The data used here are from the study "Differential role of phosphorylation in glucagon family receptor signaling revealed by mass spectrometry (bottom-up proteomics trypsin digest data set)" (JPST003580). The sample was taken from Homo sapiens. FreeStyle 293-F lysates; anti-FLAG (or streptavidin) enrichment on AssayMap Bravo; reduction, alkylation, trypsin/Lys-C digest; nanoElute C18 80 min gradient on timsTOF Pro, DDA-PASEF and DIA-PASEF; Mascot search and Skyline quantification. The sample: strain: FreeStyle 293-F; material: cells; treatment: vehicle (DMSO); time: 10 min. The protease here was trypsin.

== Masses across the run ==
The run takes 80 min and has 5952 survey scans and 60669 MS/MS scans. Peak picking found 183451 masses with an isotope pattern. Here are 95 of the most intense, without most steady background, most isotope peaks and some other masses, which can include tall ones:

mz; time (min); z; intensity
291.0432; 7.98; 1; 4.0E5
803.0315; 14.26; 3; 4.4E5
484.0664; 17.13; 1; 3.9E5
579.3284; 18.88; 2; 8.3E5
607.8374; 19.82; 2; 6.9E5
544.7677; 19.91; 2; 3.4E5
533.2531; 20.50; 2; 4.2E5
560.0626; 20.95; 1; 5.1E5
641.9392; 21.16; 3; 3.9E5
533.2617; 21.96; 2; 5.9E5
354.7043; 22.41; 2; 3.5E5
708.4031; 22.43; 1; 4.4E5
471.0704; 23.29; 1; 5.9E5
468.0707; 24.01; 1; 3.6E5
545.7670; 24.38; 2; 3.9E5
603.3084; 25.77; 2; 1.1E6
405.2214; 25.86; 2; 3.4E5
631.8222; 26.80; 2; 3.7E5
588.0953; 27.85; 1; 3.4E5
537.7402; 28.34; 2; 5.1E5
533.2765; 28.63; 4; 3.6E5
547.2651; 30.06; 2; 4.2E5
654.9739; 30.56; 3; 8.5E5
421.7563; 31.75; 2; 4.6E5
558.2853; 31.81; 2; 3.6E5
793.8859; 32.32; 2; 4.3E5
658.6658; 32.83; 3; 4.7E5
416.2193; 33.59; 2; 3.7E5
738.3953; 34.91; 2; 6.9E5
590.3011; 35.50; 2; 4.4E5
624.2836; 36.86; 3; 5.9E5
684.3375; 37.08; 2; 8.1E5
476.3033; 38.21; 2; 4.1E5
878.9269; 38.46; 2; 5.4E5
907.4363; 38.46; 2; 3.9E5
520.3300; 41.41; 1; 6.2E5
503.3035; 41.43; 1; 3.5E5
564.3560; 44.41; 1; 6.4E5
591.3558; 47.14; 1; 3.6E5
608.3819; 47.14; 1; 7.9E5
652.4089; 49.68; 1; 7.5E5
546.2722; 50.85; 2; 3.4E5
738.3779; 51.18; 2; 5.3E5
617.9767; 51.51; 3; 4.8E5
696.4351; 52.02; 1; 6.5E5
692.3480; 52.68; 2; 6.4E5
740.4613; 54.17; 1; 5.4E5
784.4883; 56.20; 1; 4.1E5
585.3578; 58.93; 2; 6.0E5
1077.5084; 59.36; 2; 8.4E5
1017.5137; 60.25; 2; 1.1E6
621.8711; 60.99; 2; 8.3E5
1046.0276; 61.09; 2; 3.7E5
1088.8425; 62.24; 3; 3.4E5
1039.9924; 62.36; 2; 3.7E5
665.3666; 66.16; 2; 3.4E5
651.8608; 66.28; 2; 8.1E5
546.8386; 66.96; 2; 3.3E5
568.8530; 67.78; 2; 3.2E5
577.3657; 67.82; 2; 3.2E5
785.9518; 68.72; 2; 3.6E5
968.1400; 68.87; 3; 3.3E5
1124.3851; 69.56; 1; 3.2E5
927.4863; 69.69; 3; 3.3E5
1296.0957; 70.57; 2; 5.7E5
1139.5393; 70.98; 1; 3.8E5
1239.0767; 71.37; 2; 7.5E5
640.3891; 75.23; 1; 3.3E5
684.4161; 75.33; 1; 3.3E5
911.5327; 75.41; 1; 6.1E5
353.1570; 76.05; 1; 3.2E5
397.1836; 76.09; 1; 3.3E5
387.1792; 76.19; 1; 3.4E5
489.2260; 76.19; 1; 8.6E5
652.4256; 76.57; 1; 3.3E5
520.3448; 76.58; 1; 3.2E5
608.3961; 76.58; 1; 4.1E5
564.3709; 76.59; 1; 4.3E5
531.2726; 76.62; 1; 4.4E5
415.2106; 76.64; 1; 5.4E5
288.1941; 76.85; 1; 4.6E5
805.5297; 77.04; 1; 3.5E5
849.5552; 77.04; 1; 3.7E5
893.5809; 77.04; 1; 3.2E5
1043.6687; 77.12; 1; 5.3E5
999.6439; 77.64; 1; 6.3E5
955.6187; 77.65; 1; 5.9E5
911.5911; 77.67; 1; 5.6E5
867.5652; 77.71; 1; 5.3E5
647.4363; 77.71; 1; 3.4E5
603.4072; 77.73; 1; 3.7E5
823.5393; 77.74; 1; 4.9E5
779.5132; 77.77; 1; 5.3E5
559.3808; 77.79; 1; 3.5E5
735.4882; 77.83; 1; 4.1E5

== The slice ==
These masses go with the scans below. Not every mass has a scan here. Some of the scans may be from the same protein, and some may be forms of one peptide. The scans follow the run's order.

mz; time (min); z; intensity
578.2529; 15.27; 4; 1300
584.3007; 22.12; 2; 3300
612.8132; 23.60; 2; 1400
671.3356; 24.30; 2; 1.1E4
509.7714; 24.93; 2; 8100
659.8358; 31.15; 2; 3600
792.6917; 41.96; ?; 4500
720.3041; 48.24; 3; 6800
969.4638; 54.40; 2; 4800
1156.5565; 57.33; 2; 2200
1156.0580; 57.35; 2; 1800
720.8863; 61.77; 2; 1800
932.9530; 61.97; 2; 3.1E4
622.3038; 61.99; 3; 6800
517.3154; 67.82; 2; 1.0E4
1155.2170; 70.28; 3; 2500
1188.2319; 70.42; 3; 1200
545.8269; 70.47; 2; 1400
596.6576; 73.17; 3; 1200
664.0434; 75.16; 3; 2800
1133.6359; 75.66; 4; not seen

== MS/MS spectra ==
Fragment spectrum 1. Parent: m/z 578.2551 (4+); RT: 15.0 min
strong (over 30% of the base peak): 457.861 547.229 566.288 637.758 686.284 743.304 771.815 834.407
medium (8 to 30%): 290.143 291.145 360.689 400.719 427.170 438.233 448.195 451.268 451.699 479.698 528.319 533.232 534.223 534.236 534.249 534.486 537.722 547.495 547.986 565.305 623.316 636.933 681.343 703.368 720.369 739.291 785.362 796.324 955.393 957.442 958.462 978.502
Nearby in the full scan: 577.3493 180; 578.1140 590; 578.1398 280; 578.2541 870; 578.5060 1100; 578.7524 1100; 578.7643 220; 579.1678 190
Possible peptides:
1) [Carbamidomethyl]-APKPDGPGGGPGGSHMGGNYGDDR - very weak
Source protein: RNA-binding protein FUS (FUS, P35637), if the peptide is right
Peak labels: y2 = 290.143, b7(2+) = 360.689, y8(2+) = 427.170, internal-PKPD = 438.233, b4 = 451.268, b5 = 566.288, b6 = 623.316, b7 = 720.369, y6 = 739.291, y7 = 796.324, b9 = 834.407

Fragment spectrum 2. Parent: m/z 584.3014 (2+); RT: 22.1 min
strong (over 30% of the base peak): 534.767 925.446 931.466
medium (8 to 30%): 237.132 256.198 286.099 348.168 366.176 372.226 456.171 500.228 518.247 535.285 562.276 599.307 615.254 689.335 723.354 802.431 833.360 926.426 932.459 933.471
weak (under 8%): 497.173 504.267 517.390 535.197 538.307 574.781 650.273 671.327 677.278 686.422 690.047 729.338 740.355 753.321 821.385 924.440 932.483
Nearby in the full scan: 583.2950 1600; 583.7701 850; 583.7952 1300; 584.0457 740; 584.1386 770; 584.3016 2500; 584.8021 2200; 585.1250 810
Possible peptides:
1) VHELNEEIGK - strong
Source protein: Putative RNA-binding protein Luc7-like 2 (LUC7L2, Q9Y383) (or a close relative)
Peak labels: b2 = 237.132, b3-H2O = 348.168, b3 = 366.176, y9(2+) = 534.767, y6-H2O = 671.327, y6 = 689.335, y7 = 802.431, b7-H2O = 833.360, y8 = 931.466

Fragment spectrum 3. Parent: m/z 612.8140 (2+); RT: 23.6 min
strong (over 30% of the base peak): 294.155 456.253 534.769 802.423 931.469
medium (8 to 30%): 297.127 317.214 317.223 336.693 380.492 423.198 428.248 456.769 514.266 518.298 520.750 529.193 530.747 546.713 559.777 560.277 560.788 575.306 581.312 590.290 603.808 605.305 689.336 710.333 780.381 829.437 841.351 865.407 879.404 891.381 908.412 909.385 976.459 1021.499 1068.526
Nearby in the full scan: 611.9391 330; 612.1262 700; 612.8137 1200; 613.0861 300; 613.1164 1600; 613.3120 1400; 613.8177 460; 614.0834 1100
Relative to scan 2, the neutral mass is about 57.03 Da heavier. Recurring here: scan 2's y6, y7, y8 and y9(2+). Shifted by that mass: scan 2's b2 to 294.155, b3 to 423.198.
Possible peptides:
1) [Carbamidomethyl]-VHELNEEIGK - strong
Source protein: Putative RNA-binding protein Luc7-like 2 (LUC7L2, Q9Y383) (or a close relative)
Peak labels: b2 = 294.155, y3 = 317.214, b3 = 423.198, y4-H2O = 428.248, b9-H2O(2+) = 530.747, y9(2+) = 534.769, y5 = 575.306, parent-H2O(2+) = 603.808, y6 = 689.336, y7 = 802.423, b7-NH3 = 891.381, b7 = 908.412, y8 = 931.469, b8 = 1021.499, y9 = 1068.526

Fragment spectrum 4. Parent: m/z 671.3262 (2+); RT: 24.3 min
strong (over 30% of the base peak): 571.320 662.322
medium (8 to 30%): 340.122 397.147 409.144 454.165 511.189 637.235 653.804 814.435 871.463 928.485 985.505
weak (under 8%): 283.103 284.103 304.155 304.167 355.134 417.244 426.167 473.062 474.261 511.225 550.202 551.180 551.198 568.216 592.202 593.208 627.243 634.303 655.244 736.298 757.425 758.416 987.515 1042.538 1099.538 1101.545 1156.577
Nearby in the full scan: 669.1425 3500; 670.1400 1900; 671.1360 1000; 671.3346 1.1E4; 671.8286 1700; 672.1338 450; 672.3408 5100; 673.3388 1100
Possible peptides: unknown

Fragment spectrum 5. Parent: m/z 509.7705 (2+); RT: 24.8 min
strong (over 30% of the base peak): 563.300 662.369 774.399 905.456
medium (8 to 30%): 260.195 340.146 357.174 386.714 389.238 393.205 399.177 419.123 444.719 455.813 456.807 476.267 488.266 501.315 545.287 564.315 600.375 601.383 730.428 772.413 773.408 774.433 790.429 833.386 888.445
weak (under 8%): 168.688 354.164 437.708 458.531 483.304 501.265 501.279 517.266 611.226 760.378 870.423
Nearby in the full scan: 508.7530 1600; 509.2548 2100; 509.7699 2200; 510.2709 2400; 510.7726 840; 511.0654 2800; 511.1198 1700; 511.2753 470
Possible peptides:
1) LDQVSSEIK - very strong
Source protein: Very-long-chain 3-oxoacyl-CoA reductase (HSD17B12, Q53GQ0)
Peak labels: y2 = 260.195, b3-NH3 = 340.146, b3 = 357.174, y7-H2O(2+) = 386.714, y3 = 389.238, y8-NH3(2+) = 444.719, y4 = 476.267, parent-NH3(2+) = 501.265, y5-H2O = 545.287, y5 = 563.300, y6 = 662.369, y7-H2O = 772.413, y7-NH3 = 773.408, y7 = 790.429, y8 = 905.456

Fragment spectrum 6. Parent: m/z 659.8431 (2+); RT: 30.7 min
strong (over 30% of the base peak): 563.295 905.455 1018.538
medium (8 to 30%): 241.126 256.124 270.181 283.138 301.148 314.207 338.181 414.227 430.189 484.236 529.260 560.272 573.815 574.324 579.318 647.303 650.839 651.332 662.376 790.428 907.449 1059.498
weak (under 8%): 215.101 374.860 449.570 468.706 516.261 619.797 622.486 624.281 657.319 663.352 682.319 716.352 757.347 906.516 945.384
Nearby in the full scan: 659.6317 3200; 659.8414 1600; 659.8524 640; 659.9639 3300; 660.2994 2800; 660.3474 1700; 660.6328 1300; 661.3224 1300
Relative to scan 5, this peptide measures about 300.15 Da heavier. Shared peaks include scan 5's y5, y6, y7 and y8. Moved by the same mass: that scan's b3 to 657.319 (b5 here).
Possible peptides:
1) [Carbamidomethyl]-DKLDQVSSEIK - strong
Source protein: Very-long-chain 3-oxoacyl-CoA reductase (HSD17B12, Q53GQ0)
Peak labels: b2-H2O = 283.138, b2 = 301.148, b3 = 414.227, internal-DQVS = 430.189, b4 = 529.260, y5 = 563.295, y10(2+) = 573.815, parent-H2O(2+) = 650.839, parent-NH3(2+) = 651.332, b5 = 657.319, y6 = 662.376, y7 = 790.428, y8 = 905.455, y9 = 1018.538, b9 = 1059.498

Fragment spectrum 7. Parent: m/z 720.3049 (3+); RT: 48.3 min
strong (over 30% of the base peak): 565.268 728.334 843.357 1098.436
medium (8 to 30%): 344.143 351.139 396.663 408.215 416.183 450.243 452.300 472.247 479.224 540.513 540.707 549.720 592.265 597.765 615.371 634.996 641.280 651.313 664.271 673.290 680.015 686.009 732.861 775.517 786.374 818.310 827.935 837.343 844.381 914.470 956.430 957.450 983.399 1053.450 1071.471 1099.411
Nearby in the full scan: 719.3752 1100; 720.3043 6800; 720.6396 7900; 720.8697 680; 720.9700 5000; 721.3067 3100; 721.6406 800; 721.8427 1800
Possible peptides:
1) [Carbamidomethyl]-SAAEMYGSSFDLDYDFQR - very weak
Source protein: a variant or close relative of Heterogeneous nuclear ribonucleoproteins C1/C2 (HNRNPC, P07910), if the peptide is right
Peak labels: internal-DLD = 344.143, b4 = 416.183, y3 = 450.243, y4 = 565.268, y5 = 728.334, y6 = 843.357, y7 = 956.430, y8-H2O = 1053.450, y8 = 1071.471

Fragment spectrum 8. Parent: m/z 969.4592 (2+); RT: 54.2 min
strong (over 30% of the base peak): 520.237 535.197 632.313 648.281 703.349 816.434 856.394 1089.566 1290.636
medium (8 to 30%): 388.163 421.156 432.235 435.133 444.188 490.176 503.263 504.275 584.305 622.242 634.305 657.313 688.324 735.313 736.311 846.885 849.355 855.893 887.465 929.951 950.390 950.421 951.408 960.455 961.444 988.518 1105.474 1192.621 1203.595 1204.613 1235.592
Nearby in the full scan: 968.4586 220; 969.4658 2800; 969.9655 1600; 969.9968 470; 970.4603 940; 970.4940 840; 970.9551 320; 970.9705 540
Possible peptides:
1) [Carbamidomethyl]-AVC[Carbamidomethyl]M[Oxidation]LSNTTAIAEAWAR - moderate
Source protein: Tubulin alpha-1A chain (TUBA1A, Q71U36) (or a close relative), if the peptide is right
Peak labels: b3 = 388.163, internal-C[Carbamidomethyl]M[Oxidation]L = 421.156, y3 = 432.235, b4 = 535.197, y5 = 632.313, b5 = 648.281, y6 = 703.349, b6 = 735.313, y7 = 816.434, y15-H2O(2+) = 846.885, b7 = 849.355, y15(2+) = 855.893, y8 = 887.465, parent-H2O(2+) = 960.455, y9 = 988.518, y10 = 1089.566, y11 = 1203.595, y12 = 1290.636

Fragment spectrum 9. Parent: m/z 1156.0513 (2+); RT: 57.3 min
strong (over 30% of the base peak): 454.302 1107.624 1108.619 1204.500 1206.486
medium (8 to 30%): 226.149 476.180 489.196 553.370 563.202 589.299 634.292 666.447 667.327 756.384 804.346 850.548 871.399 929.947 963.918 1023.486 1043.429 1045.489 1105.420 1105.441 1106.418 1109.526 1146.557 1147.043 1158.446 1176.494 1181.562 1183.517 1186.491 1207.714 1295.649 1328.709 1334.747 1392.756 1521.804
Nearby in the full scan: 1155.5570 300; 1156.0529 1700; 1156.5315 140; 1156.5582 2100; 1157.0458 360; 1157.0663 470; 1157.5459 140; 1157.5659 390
Possible peptides:
1) EC[Carbamidomethyl]IC[Carbamidomethyl]EVEGQVPC[Carbamidomethyl]PSLVPLPK - strong
Source protein: Small ribosomal subunit protein mS25 (MRPS25, P82663)
Peak labels: y4 = 454.302, y5 = 553.370, b4 = 563.202, y6 = 666.447, y8 = 850.548, b9 = 1105.420, y10 = 1107.624, y10 13C = 1108.619, parent-H2O(2+) = 1147.043, a10 = 1176.494, b10-H2O = 1186.491, b10 = 1204.500, y12 = 1334.747

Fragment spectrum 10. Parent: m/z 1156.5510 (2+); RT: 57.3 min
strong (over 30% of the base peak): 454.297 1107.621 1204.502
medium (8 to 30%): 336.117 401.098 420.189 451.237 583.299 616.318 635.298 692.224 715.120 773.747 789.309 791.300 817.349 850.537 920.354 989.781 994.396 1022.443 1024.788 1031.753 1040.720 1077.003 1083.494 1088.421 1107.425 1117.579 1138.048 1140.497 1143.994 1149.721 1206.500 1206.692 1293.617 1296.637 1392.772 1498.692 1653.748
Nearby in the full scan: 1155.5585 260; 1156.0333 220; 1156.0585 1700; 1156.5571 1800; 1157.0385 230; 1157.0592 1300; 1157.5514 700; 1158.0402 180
Compared with scan 9, the neutral mass is about 1.00 Da heavier. The peaks in common include that scan's y4, y8 and y10.
Possible peptides:
1) EC[Carbamidomethyl]IC[Carbamidomethyl]EVEGQ[Deamidated]VPC[Carbamidomethyl]PSLVPLPK - weak
2) EC[Carbamidomethyl]IC[Carbamidomethyl]EVEGQVPC[Carbamidomethyl]PSLVPLPK at M+1 - very weak
Source protein: Small ribosomal subunit protein mS25 (MRPS25, P82663)
Peak labels, taking the likeliest candidate: y4 = 454.297, b5 = 692.224, b6 = 791.300, y8 = 850.537, b7 = 920.354, b9-H2O = 1088.421, y10 = 1107.621, y11 = 1206.692, y13 = 1392.772

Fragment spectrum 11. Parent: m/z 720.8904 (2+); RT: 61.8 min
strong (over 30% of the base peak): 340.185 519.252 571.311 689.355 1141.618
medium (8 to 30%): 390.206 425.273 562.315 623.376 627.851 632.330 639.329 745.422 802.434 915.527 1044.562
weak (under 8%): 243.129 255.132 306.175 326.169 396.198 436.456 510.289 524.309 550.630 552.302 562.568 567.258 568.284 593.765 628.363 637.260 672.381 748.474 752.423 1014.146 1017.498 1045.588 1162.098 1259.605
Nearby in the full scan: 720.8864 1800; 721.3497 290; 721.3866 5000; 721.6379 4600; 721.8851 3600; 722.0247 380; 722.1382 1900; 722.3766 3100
Possible peptides:
1) DALPELLGLEAGSR - very strong
Source protein: Ribosome biogenesis protein SLX9 homolog (SLX9, Q9NSI2)
Peak labels: internal-LPE = 340.185, y4 = 390.206, internal-PELLG = 510.289, y5 = 519.252, y11-H2O(2+) = 562.315, y11(2+) = 571.311, internal-PELLGL = 623.376, y12(2+) = 627.851, y6 = 632.330, b6 = 639.329, y7 = 689.355, b7 = 752.423, y8 = 802.434, y9 = 915.527, y10 = 1044.562, y11 = 1141.618

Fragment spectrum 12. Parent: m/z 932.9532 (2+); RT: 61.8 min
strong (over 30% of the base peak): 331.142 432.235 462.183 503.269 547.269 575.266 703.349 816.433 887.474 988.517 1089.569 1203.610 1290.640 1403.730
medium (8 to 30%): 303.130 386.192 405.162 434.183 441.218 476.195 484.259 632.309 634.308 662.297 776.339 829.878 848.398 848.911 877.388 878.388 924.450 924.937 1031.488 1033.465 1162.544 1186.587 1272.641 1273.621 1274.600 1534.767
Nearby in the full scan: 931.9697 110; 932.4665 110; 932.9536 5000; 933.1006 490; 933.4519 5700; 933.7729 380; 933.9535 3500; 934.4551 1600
Possible peptides:
1) AVC[Carbamidomethyl]MLSNTTAIAEAWAR - very strong
Source protein: Tubulin alpha-1A chain (TUBA1A, Q71U36) (or a close relative)
Peak labels: internal-SNT = 303.130, b3 = 331.142, internal-C[Carbamidomethyl]ML = 405.162, y3 = 432.235, b4 = 462.183, y4 = 503.269, a5 = 547.269, b5 = 575.266, y5 = 632.309, b6 = 662.297, y6 = 703.349, b7 = 776.339, y7 = 816.433, b8 = 877.388, y8 = 887.474, parent-NH3(2+) = 924.450, y9 = 988.517, y10 = 1089.569, b11 = 1162.544, y11-NH3 = 1186.587, y11 = 1203.610, y12-H2O = 1272.641, y12-NH3 = 1273.621, y12 = 1290.640, y13 = 1403.730, y14 = 1534.767

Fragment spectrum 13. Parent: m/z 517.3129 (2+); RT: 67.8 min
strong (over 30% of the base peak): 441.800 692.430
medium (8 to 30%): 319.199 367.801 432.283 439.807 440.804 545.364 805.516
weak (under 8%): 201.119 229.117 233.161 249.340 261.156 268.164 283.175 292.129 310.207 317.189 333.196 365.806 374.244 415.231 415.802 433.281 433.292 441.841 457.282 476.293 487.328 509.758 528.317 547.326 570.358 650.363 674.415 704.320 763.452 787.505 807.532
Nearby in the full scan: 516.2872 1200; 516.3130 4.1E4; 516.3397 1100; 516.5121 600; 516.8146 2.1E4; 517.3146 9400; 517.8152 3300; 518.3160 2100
Possible peptides:
1) DLLFILTAK - very strong
Source protein: DNA damage-binding protein 1 (DDB1, Q16531)
Peak labels: a2 = 201.119, b2 = 229.117, y3 = 319.199, internal-LLF = 374.244, y4 = 432.283, internal-LLFI = 487.328, y5 = 545.364, y6-H2O = 674.415, y6 = 692.430, y7-H2O = 787.505, y7 = 805.516

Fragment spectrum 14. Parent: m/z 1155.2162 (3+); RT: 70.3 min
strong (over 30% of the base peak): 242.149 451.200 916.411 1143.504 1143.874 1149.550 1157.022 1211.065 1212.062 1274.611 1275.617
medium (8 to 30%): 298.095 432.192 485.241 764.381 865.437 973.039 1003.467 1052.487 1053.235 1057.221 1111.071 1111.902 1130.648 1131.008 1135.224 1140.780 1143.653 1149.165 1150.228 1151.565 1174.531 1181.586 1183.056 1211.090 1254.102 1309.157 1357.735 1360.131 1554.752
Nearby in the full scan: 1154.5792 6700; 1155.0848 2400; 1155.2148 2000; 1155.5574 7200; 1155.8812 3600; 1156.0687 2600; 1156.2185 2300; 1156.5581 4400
Possible peptides:
1) [Carbamidomethyl]-LADQC[Carbamidomethyl]TGLQGFLVFHSFGGGTGSGFTSLLM[Oxidation]ER - weak
Source protein: Tubulin alpha-1A chain (TUBA1A, Q71U36) (or a close relative), if the peptide is right
Peak labels: b2 = 242.149, internal-C[Carbamidomethyl]TGL = 432.192, y3 = 451.200, b4 = 485.241, y7 = 865.437, b8 = 916.411, parent-NH3(3+) = 1149.550, y24(2+) = 1274.611

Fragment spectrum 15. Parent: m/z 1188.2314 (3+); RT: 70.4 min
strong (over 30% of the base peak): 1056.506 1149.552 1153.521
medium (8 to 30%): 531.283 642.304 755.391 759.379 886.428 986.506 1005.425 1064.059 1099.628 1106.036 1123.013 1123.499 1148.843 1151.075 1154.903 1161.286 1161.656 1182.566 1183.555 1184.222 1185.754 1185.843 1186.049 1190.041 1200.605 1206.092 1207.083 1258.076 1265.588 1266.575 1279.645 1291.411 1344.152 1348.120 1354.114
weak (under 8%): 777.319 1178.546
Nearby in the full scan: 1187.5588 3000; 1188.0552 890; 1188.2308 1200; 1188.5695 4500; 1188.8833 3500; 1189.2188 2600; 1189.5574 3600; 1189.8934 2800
Possible peptides:
1) IFEEEEVEFISVPVPEFADSDPANIVHDFNK - strong
Source protein: Integral membrane protein 2B (ITM2B, Q9Y287)
Peak labels: y5-H2O = 642.304, y6 = 759.379, b6 = 777.319, y8 = 986.506, b8 = 1005.425, y19(2+) = 1056.506, y20(2+) = 1106.036, y21(2+) = 1149.552, parent-NH3(3+) = 1182.566, y22(2+) = 1206.092, b10 = 1265.588, y23(2+) = 1279.645, y24(2+) = 1344.152

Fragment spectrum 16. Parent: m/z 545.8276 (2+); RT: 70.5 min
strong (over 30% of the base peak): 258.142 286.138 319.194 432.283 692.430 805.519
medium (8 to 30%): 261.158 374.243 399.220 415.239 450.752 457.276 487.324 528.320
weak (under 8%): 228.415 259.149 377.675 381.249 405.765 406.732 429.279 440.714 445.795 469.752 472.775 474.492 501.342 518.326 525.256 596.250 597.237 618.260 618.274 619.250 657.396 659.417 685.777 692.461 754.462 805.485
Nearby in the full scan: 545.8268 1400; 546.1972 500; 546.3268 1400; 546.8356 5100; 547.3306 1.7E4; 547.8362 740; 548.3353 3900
Relative to scan 13, the neutral mass is about 57.03 Da heavier. Recurring here: that scan's y3, y4, y6 and y7. Shifted by that mass: scan 13's b2 to 286.138.
Possible peptides:
1) [Carbamidomethyl]-DLLFILTAK - weak
Source protein: DNA damage-binding protein 1 (DDB1, Q16531), if the peptide is right
Peak labels: a2 = 258.142, internal-LF = 261.158, b2 = 286.138, y3 = 319.194, internal-LLF = 374.243, b3 = 399.220, y4 = 432.283, internal-LLFI = 487.324, y6 = 692.430, b6-H2O = 754.462, y7 = 805.519

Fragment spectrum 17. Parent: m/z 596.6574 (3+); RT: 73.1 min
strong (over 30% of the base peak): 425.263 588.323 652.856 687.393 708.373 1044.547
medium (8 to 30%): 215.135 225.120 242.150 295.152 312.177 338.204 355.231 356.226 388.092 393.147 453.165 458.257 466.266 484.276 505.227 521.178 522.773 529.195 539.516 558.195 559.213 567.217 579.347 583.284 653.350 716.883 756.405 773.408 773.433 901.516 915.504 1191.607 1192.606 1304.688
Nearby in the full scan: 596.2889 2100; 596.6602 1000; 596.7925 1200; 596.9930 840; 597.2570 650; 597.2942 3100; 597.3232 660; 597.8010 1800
Possible peptides:
1) ELLQLFEDLVYLHR - very strong
Source protein: Serine/threonine-protein kinase ATR (ATR, Q13535)
Peak labels: a2 = 215.135, b2-H2O = 225.120, internal-LQ = 242.150, y2-NH3 = 295.152, y2 = 312.177, b3-H2O = 338.204, internal-LLQ = 355.231, y3 = 425.263, y7(2+) = 458.257, b4-H2O = 466.266, b4 = 484.276, internal-LFED = 505.227, y8(2+) = 522.773, b5-H2O = 579.347, y4 = 588.323, y10(2+) = 652.856, y5 = 687.393, y11-NH3(2+) = 708.373, y11(2+) = 716.883, y12(2+) = 773.433, y7 = 915.504, y8 = 1044.547, y9 = 1191.607, y9 13C = 1192.606, y10 = 1304.688

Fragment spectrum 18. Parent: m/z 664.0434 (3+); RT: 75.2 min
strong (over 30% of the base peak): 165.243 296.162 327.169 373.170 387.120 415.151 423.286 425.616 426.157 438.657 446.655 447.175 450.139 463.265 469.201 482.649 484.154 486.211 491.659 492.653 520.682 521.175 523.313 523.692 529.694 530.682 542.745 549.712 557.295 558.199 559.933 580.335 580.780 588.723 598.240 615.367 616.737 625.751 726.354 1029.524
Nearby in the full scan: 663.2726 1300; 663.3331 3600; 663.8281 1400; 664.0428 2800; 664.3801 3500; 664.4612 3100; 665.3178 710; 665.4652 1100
Possible peptides: unknown

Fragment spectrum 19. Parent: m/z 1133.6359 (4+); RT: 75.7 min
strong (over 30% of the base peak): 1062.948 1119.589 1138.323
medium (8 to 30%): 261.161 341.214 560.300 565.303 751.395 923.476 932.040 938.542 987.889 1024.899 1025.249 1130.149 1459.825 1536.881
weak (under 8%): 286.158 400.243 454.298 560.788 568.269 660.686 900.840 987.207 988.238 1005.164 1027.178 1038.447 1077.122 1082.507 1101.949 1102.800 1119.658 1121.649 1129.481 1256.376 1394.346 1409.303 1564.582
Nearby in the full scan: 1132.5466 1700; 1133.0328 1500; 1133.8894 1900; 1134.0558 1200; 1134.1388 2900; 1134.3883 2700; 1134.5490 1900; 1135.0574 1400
Possible peptides:
1) WVIPELIGHTIVTVLLLMSLHWFIFLLNLPVATWNIYR - weak
Source protein: Protein cornichon homolog 4 (CNIH4, Q9P003), if the peptide is right
Peak labels: internal-FI = 261.161, b2 = 286.158, internal-LLNL = 454.298, y9(2+) = 560.300, y4 = 565.303, y5 = 751.395, y7 = 923.476, y25(3+) = 1024.899, y9 = 1119.589, b29(3+) = 1138.323, b13 = 1459.825, b26(2+) = 1536.881

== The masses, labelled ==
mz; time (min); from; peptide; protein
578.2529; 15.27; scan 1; [Carbamidomethyl]-APKPDGPGGGPGGSHMGGNYGDDR (only a guess); FUS, if the peptide is right
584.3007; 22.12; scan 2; VHELNEEIGK; LUC7L2 (or a close relative)
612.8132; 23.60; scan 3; [Carbamidomethyl]-VHELNEEIGK; LUC7L2 (or a close relative)
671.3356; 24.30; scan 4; unknown; -
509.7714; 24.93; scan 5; LDQVSSEIK; HSD17B12
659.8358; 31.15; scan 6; [Carbamidomethyl]-DKLDQVSSEIK; HSD17B12
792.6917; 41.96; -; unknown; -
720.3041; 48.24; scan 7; [Carbamidomethyl]-SAAEMYGSSFDLDYDFQR (only a guess); a variant or close relative of HNRNPC, if the peptide is right
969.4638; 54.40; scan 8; [Carbamidomethyl]-AVC[Carbamidomethyl]M[Oxidation]LSNTTAIAEAWAR (uncertain); TUBA1A (or a close relative), if the peptide is right
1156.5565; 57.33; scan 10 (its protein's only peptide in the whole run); EC[Carbamidomethyl]IC[Carbamidomethyl]EVEGQ[Deamidated]VPC[Carbamidomethyl]PSLVPLPK (uncertain); MRPS25 (rests on one peptide)
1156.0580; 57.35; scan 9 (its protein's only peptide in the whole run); EC[Carbamidomethyl]IC[Carbamidomethyl]EVEGQVPC[Carbamidomethyl]PSLVPLPK; MRPS25 (rests on one peptide)
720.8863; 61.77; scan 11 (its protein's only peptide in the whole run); DALPELLGLEAGSR; SLX9 (rests on one peptide)
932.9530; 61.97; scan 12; AVC[Carbamidomethyl]MLSNTTAIAEAWAR; TUBA1A (or a close relative)
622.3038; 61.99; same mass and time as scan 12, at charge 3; AVC[Carbamidomethyl]MLSNTTAIAEAWAR; TUBA1A (or a close relative)
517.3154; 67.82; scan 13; DLLFILTAK; DDB1
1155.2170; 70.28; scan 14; [Carbamidomethyl]-LADQC[Carbamidomethyl]TGLQGFLVFHSFGGGTGSGFTSLLM[Oxidation]ER (only a guess); TUBA1A (or a close relative), if the peptide is right
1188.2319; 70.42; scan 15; IFEEEEVEFISVPVPEFADSDPANIVHDFNK; ITM2B
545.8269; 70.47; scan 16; [Carbamidomethyl]-DLLFILTAK (uncertain); DDB1, if the peptide is right
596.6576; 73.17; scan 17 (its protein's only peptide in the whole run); ELLQLFEDLVYLHR; ATR (rests on one peptide)
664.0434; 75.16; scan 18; unknown; -
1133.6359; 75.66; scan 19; WVIPELIGHTIVTVLLLMSLHWFIFLLNLPVATWNIYR (uncertain); CNIH4, if the peptide is right

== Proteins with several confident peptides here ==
- Scans 5 and 6: 2 peptides of Very-long-chain 3-oxoacyl-CoA reductase (HSD17B12, Q53GQ0). These scans cover residues 85-95 of its 312 residues.